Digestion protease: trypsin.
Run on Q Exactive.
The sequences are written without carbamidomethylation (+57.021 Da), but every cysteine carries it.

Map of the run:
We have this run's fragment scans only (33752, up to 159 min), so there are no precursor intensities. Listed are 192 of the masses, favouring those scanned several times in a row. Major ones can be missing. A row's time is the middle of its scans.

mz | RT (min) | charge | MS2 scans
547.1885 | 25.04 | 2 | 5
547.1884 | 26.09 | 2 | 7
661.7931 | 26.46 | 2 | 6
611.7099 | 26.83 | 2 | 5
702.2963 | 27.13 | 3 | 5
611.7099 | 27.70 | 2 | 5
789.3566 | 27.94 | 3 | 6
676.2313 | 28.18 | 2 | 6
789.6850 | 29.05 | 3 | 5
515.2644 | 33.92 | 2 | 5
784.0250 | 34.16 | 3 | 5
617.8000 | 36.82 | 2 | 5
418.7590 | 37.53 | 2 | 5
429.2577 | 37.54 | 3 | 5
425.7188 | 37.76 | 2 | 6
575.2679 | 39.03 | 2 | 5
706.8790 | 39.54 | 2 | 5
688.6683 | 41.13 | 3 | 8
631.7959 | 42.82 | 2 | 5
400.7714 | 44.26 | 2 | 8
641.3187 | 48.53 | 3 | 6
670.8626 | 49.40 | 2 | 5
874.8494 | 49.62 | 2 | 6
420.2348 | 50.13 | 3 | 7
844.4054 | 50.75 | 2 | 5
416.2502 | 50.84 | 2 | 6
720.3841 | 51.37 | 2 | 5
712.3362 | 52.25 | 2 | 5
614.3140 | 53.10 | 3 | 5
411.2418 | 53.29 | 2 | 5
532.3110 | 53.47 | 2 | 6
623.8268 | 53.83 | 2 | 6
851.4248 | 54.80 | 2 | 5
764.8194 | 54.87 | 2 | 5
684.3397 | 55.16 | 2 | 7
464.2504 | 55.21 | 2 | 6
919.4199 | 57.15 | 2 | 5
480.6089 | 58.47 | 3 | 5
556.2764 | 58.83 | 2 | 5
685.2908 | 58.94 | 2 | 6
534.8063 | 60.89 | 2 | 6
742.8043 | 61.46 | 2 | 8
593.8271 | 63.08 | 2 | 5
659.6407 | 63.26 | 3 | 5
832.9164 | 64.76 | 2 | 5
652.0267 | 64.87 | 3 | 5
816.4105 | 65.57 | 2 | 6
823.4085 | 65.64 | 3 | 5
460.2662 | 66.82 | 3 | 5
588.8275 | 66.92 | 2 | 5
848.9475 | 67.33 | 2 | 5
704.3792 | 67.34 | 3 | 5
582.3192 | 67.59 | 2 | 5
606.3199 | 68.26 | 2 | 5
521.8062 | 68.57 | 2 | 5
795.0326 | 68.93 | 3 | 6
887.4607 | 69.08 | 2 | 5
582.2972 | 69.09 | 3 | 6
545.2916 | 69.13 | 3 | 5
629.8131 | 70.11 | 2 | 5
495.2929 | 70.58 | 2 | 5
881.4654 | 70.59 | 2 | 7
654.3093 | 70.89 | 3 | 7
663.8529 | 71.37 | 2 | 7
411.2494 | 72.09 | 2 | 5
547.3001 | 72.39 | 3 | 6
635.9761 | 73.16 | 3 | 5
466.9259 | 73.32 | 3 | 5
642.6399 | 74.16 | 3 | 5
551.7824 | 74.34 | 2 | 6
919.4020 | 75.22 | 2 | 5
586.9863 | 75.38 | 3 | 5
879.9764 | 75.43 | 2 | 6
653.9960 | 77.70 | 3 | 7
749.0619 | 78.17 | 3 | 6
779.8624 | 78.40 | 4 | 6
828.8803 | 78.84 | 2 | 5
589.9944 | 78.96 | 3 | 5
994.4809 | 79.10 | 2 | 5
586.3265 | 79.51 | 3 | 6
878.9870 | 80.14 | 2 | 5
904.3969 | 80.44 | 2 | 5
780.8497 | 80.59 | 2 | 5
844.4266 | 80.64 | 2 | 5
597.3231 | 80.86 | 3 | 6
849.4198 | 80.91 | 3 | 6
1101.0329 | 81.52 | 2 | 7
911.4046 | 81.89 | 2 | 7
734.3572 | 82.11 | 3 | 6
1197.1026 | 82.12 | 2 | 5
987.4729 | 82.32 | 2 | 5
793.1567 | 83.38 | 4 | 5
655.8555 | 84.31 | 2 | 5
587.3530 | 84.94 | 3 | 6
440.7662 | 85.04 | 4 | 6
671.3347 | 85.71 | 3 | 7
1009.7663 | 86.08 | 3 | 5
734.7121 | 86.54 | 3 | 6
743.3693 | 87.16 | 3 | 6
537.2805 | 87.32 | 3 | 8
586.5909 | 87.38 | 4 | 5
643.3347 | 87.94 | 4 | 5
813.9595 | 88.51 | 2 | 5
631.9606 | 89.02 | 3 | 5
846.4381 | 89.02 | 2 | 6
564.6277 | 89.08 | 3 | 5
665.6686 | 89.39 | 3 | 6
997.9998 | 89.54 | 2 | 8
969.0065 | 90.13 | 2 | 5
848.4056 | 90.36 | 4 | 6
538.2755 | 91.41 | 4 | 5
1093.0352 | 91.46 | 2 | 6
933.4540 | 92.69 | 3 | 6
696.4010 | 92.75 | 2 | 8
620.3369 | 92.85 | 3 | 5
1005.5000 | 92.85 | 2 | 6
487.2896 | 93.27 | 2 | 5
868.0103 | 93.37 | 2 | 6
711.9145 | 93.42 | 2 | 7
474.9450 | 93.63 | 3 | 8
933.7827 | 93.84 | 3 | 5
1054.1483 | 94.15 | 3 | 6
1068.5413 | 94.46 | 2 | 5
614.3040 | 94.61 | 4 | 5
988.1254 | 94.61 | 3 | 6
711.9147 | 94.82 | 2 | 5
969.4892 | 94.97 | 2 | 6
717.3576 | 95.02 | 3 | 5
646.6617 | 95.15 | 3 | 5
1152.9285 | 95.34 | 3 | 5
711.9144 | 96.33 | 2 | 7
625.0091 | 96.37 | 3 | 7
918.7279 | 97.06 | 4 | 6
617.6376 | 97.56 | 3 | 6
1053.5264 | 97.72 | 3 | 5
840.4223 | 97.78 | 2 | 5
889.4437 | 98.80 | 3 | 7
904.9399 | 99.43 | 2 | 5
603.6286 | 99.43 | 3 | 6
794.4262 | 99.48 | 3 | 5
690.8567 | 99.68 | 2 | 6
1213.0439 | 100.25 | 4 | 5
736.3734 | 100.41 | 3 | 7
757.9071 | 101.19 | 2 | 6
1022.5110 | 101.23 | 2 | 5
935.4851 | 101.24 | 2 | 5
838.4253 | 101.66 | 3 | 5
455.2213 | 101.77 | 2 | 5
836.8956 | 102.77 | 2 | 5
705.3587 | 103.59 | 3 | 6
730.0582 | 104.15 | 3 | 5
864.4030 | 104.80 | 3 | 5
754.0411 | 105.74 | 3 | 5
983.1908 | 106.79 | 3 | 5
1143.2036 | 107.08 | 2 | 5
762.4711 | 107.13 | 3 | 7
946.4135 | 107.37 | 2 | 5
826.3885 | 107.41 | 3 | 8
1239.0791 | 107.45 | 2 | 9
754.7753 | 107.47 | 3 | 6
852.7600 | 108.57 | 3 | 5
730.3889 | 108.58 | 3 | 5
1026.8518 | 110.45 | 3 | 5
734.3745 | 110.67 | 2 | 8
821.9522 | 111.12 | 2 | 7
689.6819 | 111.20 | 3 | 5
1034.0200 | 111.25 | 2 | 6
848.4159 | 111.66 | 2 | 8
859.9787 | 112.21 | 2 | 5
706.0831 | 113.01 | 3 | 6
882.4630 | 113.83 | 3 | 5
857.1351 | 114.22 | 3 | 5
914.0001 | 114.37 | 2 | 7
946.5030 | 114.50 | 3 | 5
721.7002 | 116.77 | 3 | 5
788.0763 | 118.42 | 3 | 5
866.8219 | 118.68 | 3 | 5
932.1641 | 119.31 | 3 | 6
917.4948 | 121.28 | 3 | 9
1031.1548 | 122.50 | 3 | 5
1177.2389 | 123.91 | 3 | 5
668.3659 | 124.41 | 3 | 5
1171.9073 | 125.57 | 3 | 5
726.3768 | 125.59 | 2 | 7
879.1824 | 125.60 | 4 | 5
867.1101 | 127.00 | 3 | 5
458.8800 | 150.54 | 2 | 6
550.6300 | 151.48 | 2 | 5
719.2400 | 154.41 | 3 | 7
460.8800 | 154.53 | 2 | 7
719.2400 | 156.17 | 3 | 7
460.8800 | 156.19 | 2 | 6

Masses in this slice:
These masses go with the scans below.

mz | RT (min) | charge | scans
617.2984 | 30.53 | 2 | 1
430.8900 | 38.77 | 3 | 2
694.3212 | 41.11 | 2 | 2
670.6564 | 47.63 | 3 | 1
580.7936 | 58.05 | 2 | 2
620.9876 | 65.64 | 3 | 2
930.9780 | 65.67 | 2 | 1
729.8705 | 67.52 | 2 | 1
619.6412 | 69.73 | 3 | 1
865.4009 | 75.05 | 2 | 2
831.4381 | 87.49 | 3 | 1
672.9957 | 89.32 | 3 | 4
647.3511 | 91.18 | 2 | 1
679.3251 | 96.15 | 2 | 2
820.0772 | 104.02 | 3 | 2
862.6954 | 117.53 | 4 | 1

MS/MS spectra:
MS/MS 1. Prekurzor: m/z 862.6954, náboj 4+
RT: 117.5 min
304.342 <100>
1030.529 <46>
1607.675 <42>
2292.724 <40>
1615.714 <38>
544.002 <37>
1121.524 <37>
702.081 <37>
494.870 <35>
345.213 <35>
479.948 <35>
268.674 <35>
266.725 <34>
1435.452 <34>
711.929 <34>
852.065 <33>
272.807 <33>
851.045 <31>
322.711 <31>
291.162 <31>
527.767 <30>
ID: unknown

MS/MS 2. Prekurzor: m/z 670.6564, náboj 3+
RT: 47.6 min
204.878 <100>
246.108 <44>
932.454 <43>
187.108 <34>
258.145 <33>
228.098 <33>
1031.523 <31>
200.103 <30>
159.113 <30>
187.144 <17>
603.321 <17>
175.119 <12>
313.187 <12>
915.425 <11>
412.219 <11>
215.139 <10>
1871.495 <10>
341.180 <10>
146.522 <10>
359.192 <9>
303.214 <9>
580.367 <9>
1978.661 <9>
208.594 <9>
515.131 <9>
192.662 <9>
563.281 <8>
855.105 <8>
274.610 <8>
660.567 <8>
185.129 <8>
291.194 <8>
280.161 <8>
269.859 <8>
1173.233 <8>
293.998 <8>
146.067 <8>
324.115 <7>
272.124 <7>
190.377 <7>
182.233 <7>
ID: no confident match

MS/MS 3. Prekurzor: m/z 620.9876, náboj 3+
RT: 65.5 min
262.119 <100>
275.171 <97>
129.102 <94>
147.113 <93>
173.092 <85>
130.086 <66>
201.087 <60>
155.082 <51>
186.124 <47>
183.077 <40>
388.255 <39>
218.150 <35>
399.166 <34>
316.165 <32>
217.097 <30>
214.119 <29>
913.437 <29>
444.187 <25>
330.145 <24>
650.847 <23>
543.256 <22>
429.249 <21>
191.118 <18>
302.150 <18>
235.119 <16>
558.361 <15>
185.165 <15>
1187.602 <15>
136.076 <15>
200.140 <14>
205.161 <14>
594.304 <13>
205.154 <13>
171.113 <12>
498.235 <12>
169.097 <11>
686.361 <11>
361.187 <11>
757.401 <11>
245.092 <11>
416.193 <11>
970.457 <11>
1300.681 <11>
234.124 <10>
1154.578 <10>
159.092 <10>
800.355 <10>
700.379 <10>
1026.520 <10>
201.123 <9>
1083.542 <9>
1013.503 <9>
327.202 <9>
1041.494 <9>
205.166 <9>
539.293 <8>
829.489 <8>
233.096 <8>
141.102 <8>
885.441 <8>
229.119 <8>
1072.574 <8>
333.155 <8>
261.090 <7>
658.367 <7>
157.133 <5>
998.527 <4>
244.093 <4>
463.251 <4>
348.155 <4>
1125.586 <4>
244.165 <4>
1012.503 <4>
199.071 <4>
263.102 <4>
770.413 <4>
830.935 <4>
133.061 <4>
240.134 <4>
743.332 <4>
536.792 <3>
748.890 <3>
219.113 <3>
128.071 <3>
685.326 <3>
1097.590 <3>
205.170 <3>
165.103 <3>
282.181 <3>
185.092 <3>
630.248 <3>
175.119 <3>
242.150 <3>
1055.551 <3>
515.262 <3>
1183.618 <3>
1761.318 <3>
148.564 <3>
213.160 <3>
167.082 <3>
ID: EAFNVIDQDRDGIIGAK (confidence 99%)
Assigned peaks: y1 147.11, y2 218.15, y3 275.17, y4 388.26, y6 558.36, y8 829.49, y10 1072.57, y10^2+ 536.79, y11 1187.60, y11^2+ 594.30, y12 1300.68, y12^2+ 650.85, y13^2+ 700.38, y14^2+ 757.40, y15^2+ 830.94, b2 201.09, b3 348.16, y1-18 129.10, y1-17 130.09, y2-18 200.14, y2-17 201.12, y10-17 1055.55, y14-17^2+ 748.89, b2-18 183.08, b3-18 330.15, b4-18 444.19, b5-18 543.26, a2 173.09, int. GI 171.11, int. VI-28 185.17, int. NV-28 186.12, int. AF-28 191.12, int. VI 213.16, int. NV 214.12, int. AF 219.11, int. ID 229.12, int. FN-28 234.12, int. IGA 242.15, int. DQ 244.09, int. FN 262.12, int. NVI 327.20, int. AFN 333.16, int. FNV 361.19

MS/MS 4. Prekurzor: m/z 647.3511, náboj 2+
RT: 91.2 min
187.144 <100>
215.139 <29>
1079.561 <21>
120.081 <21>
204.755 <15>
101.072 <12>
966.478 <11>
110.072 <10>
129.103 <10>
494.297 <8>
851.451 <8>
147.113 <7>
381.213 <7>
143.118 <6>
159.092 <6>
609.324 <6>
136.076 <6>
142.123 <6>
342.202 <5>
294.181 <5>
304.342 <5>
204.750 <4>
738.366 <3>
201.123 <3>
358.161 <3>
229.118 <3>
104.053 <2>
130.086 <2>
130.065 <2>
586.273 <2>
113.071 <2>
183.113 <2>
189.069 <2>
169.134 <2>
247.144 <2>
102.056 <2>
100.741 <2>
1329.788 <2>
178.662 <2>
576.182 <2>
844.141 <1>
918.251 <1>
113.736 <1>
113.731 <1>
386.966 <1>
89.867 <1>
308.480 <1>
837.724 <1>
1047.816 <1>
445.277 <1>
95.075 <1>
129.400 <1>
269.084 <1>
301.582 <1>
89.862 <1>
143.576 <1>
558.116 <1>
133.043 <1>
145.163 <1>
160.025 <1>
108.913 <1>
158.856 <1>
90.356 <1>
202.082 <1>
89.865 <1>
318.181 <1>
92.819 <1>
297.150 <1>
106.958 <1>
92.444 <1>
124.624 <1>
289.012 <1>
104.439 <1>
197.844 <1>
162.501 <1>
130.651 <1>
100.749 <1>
ID: TILDLEDLSFK (confidence 99%)
Assigned peaks: y1 147.11, y2 294.18, y3 381.21, y4 494.30, y5 609.32, y6 738.37, y7 851.45, y8 966.48, y9 1079.56, b2 215.14, y1-18 129.10, y1-17 130.09, a2 187.14, int. LS-18 183.11, int. LS 201.12, int. LD 229.12, int. ILD 342.20, int. DLE 358.16, immonium E 102.06, immonium F 120.08

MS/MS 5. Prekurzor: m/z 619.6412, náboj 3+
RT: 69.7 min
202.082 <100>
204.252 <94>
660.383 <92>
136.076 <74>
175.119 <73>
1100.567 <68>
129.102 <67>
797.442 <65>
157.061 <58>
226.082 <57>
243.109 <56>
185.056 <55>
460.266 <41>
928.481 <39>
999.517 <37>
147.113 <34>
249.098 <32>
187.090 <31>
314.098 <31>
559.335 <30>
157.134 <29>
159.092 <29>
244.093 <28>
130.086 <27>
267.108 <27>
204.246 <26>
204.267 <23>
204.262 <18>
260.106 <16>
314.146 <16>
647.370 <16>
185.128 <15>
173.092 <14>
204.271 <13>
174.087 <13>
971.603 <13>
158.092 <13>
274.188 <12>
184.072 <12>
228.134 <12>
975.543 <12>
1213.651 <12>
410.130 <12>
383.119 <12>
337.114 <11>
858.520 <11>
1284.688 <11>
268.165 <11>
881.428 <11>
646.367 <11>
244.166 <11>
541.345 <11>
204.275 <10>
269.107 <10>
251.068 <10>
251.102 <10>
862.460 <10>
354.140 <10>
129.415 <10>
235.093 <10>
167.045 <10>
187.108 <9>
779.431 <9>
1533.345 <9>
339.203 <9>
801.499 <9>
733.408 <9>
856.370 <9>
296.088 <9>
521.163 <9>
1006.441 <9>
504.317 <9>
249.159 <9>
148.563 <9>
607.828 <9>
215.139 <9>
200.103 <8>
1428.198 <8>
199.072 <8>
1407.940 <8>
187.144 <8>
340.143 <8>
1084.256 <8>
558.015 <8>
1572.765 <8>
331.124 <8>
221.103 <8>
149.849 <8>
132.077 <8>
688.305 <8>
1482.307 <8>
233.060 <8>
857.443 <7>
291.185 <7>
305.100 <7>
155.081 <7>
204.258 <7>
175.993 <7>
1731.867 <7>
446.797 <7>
ID: SNENQALTAMHTVWVR (confidence 99%)
Assigned peaks: y1 175.12, y2 274.19, y3 460.27, y4 559.34, y5 660.38, y6 797.44, y7 928.48, y8 999.52, y9 1100.57, y10 1213.65, y11 1284.69, b2 202.08, b3 331.12, y1-17 158.09, y6-18 779.43, b2-18 184.07, b2-17 185.06, b3-17 314.10, a2 174.09, int. NQA 314.15, int. AMH 340.14, immonium W 159.09

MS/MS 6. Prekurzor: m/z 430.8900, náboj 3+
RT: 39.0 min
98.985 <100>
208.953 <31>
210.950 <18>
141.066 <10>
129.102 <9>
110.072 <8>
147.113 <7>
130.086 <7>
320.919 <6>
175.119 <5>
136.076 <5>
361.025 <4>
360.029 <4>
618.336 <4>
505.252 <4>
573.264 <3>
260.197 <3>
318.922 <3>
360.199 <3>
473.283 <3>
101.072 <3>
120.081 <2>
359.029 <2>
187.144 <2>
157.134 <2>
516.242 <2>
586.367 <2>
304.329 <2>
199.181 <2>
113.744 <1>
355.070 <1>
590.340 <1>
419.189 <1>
ID: RYQGLVGPEDR at M+1 (confidence 80%)
Assigned peaks: y1 175.12, y3 419.19, y4 516.24, y5 573.26, b4 505.25, b5 618.34, a5 590.34, immonium Q 101.07, immonium Y 136.08

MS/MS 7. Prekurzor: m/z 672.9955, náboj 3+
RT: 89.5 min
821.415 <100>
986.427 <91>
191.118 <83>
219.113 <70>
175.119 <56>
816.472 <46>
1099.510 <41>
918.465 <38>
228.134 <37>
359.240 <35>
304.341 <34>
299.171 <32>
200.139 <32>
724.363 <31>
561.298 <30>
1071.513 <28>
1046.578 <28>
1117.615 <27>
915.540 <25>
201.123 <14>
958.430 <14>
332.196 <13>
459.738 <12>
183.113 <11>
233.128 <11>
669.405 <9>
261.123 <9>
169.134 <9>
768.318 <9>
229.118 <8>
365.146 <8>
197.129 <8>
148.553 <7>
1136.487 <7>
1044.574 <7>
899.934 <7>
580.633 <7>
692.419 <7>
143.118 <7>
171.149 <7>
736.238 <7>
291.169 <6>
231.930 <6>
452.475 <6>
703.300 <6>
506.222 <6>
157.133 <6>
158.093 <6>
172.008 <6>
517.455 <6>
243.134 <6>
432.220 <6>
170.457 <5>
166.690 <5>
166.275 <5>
ID: AFLLECTELPPYSDAIR plus a sodium ion in place of a proton (+21.982 Da), site not determined (confidence 90%)
Assigned peaks: y1 175.12, y3 359.24, y5 561.30, y6 724.36, y7 821.42, y8 918.47, y8^2+ 459.74, y15^2+ 899.93, b2 219.11, b3 332.20, b8 986.43, b9 1099.51, y1-17 158.09, a2 191.12, a8 958.43, a9 1071.51, int. PY-28 233.13, int. EL 243.13, int. PY 261.12

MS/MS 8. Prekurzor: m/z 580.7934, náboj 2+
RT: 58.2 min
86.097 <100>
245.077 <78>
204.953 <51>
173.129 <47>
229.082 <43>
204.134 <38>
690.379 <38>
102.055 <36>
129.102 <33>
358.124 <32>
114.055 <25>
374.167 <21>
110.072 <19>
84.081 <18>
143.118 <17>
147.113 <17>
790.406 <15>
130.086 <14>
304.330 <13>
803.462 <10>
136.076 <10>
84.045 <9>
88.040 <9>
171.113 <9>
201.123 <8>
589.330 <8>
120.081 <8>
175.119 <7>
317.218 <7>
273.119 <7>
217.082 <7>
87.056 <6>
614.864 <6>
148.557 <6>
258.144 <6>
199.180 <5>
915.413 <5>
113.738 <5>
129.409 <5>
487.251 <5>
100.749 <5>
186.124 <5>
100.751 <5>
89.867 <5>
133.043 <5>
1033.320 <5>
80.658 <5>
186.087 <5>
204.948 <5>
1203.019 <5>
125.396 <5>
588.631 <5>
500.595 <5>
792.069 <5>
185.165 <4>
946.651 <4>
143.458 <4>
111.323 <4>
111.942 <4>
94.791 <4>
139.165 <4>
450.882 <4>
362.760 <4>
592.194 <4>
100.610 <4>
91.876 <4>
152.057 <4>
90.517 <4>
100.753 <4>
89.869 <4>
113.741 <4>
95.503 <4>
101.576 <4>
ID: [Acetyl]-ADELTSNAIGK (confidence 99%)
Assigned peaks: y1 147.11, y2 204.13, y3 317.22, y6 589.33, y7 690.38, y8 803.46, b1 114.06, b2 229.08, b3 358.12, y1-18 129.10, y1-17 130.09, y2-18 186.12, int. SNA 273.12, int. TSNA 374.17, immonium E-18 84.05, immonium K-17 84.08, immonium L/I 86.10, immonium N 87.06, immonium D 88.04, immonium E 102.06

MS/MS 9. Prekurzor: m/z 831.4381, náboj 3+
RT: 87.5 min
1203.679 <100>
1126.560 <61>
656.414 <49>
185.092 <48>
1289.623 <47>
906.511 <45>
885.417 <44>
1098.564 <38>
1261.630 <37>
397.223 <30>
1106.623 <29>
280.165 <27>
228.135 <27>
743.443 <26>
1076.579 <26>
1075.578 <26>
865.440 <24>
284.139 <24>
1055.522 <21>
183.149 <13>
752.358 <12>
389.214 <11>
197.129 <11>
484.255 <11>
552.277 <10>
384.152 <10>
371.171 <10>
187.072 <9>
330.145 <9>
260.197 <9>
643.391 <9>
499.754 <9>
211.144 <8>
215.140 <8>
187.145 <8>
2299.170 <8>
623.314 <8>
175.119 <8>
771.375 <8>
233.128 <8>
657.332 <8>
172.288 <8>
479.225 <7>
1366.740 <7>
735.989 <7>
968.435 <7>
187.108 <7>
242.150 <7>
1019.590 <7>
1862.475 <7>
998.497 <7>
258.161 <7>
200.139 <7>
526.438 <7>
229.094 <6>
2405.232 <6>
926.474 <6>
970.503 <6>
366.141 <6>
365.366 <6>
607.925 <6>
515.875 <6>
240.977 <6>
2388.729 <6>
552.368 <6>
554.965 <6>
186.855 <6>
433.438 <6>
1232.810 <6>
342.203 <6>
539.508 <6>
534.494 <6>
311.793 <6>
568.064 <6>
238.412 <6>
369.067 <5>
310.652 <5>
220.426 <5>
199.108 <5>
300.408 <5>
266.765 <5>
ID: SRGELNNNLGAYPSIYSPWIIK (confidence 99%)
Assigned peaks: y2 260.20, y3^2+ 187.15, y5 656.41, y6 743.44, y7 906.51, y8 1019.59, y9 1106.62, y10 1203.68, y11 1366.74, b6 657.33, b7 771.38, b8 885.42, b9 998.50, b9^2+ 499.75, b10 1055.52, b11 1126.56, b12 1289.62, a9 970.50, a11 1098.56, a12 1261.63, int. PS 185.09, int. GE 187.07, int. LN-28 200.14, int. LN 228.14, int. NN 229.09, int. LGA 242.15, int. PW 284.14, int. SPW 371.17, int. PWI 397.22, int. SPWI 484.26

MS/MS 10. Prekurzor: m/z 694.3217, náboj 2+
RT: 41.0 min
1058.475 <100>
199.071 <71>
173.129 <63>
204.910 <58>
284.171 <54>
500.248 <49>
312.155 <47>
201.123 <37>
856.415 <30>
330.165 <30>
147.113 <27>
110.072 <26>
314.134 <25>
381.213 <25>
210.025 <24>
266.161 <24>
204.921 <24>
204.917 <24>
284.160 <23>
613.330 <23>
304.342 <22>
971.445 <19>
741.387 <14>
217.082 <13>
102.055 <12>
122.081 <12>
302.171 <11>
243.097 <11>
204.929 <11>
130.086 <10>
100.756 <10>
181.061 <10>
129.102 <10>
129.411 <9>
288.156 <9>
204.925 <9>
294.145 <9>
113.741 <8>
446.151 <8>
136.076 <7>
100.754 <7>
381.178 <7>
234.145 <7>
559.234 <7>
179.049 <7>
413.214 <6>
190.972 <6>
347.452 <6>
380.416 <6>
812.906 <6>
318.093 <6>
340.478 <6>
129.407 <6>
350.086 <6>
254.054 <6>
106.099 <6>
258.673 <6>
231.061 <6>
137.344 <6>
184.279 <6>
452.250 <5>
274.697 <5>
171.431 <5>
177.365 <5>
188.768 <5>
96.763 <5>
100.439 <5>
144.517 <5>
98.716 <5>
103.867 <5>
ID: [Acetyl]-SSLSDDQISEHK (confidence 99%)
Assigned peaks: y1 147.11, y2 284.17, y3 413.21, y4 500.25, y5 613.33, y6 741.39, y7 856.42, y8 971.45, y9 1058.48, b2 217.08, b3 330.17, y1-18 129.10, y1-17 130.09, y2-18 266.16, b2-18 199.07, b3-18 312.16, a1 102.06, a3 302.17, int. SL-28 173.13, int. SL 201.12, int. DD 231.06, int. SLS 288.16, int. SDD 318.09, int. SDDQ 446.15, immonium H 110.07

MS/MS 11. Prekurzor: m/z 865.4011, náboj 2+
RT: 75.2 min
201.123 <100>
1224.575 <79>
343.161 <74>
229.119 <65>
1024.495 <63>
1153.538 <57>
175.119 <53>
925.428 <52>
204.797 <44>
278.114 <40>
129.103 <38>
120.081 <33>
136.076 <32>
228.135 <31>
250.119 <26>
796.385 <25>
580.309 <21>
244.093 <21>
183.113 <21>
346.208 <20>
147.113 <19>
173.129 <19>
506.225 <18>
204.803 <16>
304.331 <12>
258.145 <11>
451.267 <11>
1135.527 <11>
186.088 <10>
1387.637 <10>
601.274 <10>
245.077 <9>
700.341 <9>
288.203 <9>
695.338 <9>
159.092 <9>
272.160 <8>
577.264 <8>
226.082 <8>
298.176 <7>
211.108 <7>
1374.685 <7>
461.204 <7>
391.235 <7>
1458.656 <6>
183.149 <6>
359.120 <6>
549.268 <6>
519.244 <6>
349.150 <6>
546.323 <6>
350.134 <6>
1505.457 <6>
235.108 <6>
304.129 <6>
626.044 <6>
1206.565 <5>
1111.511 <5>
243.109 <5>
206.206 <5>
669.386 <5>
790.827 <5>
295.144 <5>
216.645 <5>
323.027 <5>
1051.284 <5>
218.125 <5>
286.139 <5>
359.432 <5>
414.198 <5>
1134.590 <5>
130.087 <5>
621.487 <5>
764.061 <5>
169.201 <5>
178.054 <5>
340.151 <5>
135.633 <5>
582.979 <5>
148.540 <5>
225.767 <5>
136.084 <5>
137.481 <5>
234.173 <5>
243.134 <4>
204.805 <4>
ID: DLNYAEVETDEYLR (confidence 99%)
Assigned peaks: y1 175.12, y2 288.20, y3 451.27, y4 580.31, y5 695.34, y6 796.39, y7 925.43, y8 1024.50, y9 1153.54, y10 1224.58, y11 1387.64, b2 229.12, b3 343.16, b4 506.23, b5 577.26, y9-18 1135.53, y10-18 1206.57, b2-18 211.11, a2 201.12, a5 549.27, int. LN 228.14, int. YA 235.11, int. DE 245.08, int. NY-28 250.12, int. NY 278.11, int. NYA 349.15, immonium Y 136.08

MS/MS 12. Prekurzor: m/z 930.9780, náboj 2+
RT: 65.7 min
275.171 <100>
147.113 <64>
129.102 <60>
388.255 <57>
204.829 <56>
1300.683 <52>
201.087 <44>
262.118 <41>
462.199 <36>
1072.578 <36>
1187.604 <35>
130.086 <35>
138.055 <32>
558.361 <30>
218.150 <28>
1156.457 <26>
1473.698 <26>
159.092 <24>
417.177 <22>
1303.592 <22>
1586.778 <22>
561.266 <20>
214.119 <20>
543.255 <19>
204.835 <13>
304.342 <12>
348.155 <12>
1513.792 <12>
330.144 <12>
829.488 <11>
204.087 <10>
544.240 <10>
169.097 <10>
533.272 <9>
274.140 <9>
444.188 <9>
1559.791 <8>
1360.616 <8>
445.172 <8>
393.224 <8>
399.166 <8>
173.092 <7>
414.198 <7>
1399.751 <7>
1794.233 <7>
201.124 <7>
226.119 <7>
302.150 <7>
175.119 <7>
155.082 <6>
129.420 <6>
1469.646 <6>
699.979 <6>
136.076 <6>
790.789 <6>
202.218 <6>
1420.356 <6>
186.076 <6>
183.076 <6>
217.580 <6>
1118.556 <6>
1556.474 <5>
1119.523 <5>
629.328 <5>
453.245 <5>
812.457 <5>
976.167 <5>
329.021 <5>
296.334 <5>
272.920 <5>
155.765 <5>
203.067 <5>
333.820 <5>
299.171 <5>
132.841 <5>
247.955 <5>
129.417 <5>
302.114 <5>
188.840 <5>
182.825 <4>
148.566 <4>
Same neutral mass as scan 3, at another charge and at about the same time. Shared peaks include scan 3's y2, y3, y4, y6, y8, y10, y11 and y12.
ID: EAFNVIDQDRDGIIGAK (confidence 99%)
Assigned peaks: y1 147.11, y2 218.15, y3 275.17, y4 388.26, y6 558.36, y8 829.49, y10 1072.58, y11 1187.60, y12 1300.68, y13 1399.75, y14 1513.79, b2 201.09, b3 348.16, b4 462.20, b5 561.27, b11 1303.59, b12 1360.62, b13 1473.70, b14 1586.78, y1-18 129.10, y1-17 130.09, y2-17 201.12, y8-17 812.46, b2-18 183.08, b3-18 330.14, b4-18 444.19, b4-17 445.17, b5-18 543.26, b5-17 544.24, a2 173.09, a5 533.27, int. NV 214.12, int. FN 262.12

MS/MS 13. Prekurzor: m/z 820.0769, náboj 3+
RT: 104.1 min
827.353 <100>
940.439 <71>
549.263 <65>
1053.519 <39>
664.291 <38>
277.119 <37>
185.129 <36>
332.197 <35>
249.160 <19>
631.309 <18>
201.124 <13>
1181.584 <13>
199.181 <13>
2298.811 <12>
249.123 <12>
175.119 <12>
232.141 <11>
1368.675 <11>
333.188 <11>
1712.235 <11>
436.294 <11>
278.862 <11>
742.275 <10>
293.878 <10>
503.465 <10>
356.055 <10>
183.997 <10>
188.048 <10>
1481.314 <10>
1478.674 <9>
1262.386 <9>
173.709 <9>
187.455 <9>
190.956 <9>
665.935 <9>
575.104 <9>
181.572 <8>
ID: AIFEPFGTVESVQLIYDSETGR (confidence 99%)
Assigned peaks: y1 175.12, y2 232.14, y3 333.19, y5 549.26, y6 664.29, y7 827.35, y8 940.44, y9 1053.52, y10 1181.58, b2 185.13, b3 332.20, int. TV 201.12, int. FE-28 249.12, int. FE 277.12, int. PFGTVE 631.31

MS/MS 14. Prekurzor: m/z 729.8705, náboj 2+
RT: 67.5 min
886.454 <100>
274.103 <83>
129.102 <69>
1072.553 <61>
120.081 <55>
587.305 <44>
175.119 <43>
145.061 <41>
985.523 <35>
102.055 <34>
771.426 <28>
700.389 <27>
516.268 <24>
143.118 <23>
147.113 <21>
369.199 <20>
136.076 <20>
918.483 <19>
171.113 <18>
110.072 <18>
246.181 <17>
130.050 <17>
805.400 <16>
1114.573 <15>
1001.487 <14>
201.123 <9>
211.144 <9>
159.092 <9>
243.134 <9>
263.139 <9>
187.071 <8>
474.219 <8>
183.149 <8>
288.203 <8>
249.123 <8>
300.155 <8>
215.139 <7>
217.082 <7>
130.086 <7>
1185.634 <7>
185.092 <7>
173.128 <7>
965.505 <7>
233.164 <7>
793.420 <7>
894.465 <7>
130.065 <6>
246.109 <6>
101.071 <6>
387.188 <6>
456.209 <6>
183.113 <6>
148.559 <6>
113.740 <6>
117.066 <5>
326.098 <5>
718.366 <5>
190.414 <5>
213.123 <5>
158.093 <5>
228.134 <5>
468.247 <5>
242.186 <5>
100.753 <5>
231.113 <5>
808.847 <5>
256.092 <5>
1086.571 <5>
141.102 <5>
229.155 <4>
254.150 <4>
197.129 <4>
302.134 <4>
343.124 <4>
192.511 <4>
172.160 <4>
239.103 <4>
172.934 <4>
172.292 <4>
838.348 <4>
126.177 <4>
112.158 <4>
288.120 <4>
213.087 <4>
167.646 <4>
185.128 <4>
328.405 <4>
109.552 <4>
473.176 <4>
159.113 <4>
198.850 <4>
ID: SGQ[Deamidated]LSVDAIAFGHR (confidence 98%)
Assigned peaks: y1 175.12, y3 369.20, y4 516.27, y5 587.31, y6 700.39, y7 771.43, y8 886.45, y9 985.52, y10 1072.55, y11 1185.63, b2 145.06, b3 274.10, b4 387.19, b5 474.22, y1-17 158.09, b3-18 256.09, b5-18 456.21, a2 117.07, a3 246.11, int. LS-28 173.13, int. LS-18 183.11, int. AI 185.13, int. GQ[Deamidated] 187.07, int. LS 201.12, int. Q[Deamidated]L-28 215.14, int. Q[Deamidated]L 243.13, int. GQ[Deamidated]L 300.16, int. SVD 302.13, immonium H 110.07, immonium F 120.08

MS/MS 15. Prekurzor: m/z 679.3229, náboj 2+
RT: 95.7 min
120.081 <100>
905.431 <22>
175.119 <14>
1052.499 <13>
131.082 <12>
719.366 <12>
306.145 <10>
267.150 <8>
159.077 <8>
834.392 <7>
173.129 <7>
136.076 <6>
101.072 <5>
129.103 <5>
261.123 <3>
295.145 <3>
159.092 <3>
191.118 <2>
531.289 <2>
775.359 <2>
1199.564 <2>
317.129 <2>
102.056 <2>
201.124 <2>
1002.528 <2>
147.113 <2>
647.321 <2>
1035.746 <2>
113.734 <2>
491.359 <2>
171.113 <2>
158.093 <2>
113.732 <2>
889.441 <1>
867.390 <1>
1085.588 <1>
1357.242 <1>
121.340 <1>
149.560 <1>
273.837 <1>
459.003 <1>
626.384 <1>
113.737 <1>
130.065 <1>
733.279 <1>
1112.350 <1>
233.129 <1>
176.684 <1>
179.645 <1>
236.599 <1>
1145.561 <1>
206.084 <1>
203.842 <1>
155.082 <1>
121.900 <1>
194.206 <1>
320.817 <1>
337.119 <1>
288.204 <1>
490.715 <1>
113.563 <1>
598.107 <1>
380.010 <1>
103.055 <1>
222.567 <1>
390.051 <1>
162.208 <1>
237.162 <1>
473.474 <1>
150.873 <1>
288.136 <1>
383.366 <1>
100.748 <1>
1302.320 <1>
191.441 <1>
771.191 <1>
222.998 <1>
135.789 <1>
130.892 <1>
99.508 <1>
ID: SAFFADMNWLR (confidence 99%)
Assigned peaks: y1 175.12, y2 288.20, y5 719.37, y6 834.39, y7 905.43, y8 1052.50, y9 1199.56, b2 159.08, b3 306.15, y1-17 158.09, b3-18 288.14, a2 131.08, int. FF-28 267.15, int. FF 295.15, immonium F 120.08, immonium W 159.09

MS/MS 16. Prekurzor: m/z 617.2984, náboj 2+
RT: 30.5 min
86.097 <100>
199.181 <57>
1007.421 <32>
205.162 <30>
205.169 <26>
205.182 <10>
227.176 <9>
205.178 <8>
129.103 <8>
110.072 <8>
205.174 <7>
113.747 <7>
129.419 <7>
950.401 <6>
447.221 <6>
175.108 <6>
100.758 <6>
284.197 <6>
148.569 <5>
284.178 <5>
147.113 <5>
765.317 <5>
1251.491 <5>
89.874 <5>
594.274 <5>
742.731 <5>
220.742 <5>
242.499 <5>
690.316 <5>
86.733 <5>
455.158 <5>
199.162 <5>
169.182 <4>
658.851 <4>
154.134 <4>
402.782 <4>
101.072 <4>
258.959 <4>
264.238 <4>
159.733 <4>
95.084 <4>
ID: IIGANCASNDAK (confidence 90%)
Assigned peaks: y1 147.11, y4 447.22, y7 765.32, y9 950.40, y10 1007.42, b2 227.18, b3 284.20, y1-18 129.10, a2 199.18, immonium L/I 86.10

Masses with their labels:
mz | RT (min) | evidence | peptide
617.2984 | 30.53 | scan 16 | IIGANCASNDAK
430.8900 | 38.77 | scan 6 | RYQGLVGPEDR at M+1 (uncertain)
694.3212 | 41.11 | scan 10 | [Acetyl]-SSLSDDQISEHK
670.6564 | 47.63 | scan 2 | unknown
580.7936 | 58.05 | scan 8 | [Acetyl]-ADELTSNAIGK
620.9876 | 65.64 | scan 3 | EAFNVIDQDRDGIIGAK
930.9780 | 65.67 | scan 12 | EAFNVIDQDRDGIIGAK
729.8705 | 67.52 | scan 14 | SGQ[Deamidated]LSVDAIAFGHR
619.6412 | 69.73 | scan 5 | SNENQALTAMHTVWVR
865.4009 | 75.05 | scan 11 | DLNYAEVETDEYLR
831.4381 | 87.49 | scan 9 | SRGELNNNLGAYPSIYSPWIIK
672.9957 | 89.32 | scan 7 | AFLLECTELPPYSDAIR with a sodium ion in place of a proton (+21.982 Da); the site is not settled
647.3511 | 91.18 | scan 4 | TILDLEDLSFK
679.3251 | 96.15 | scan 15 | SAFFADMNWLR
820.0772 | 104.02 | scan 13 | AIFEPFGTVESVQLIYDSETGR
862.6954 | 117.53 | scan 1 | unknown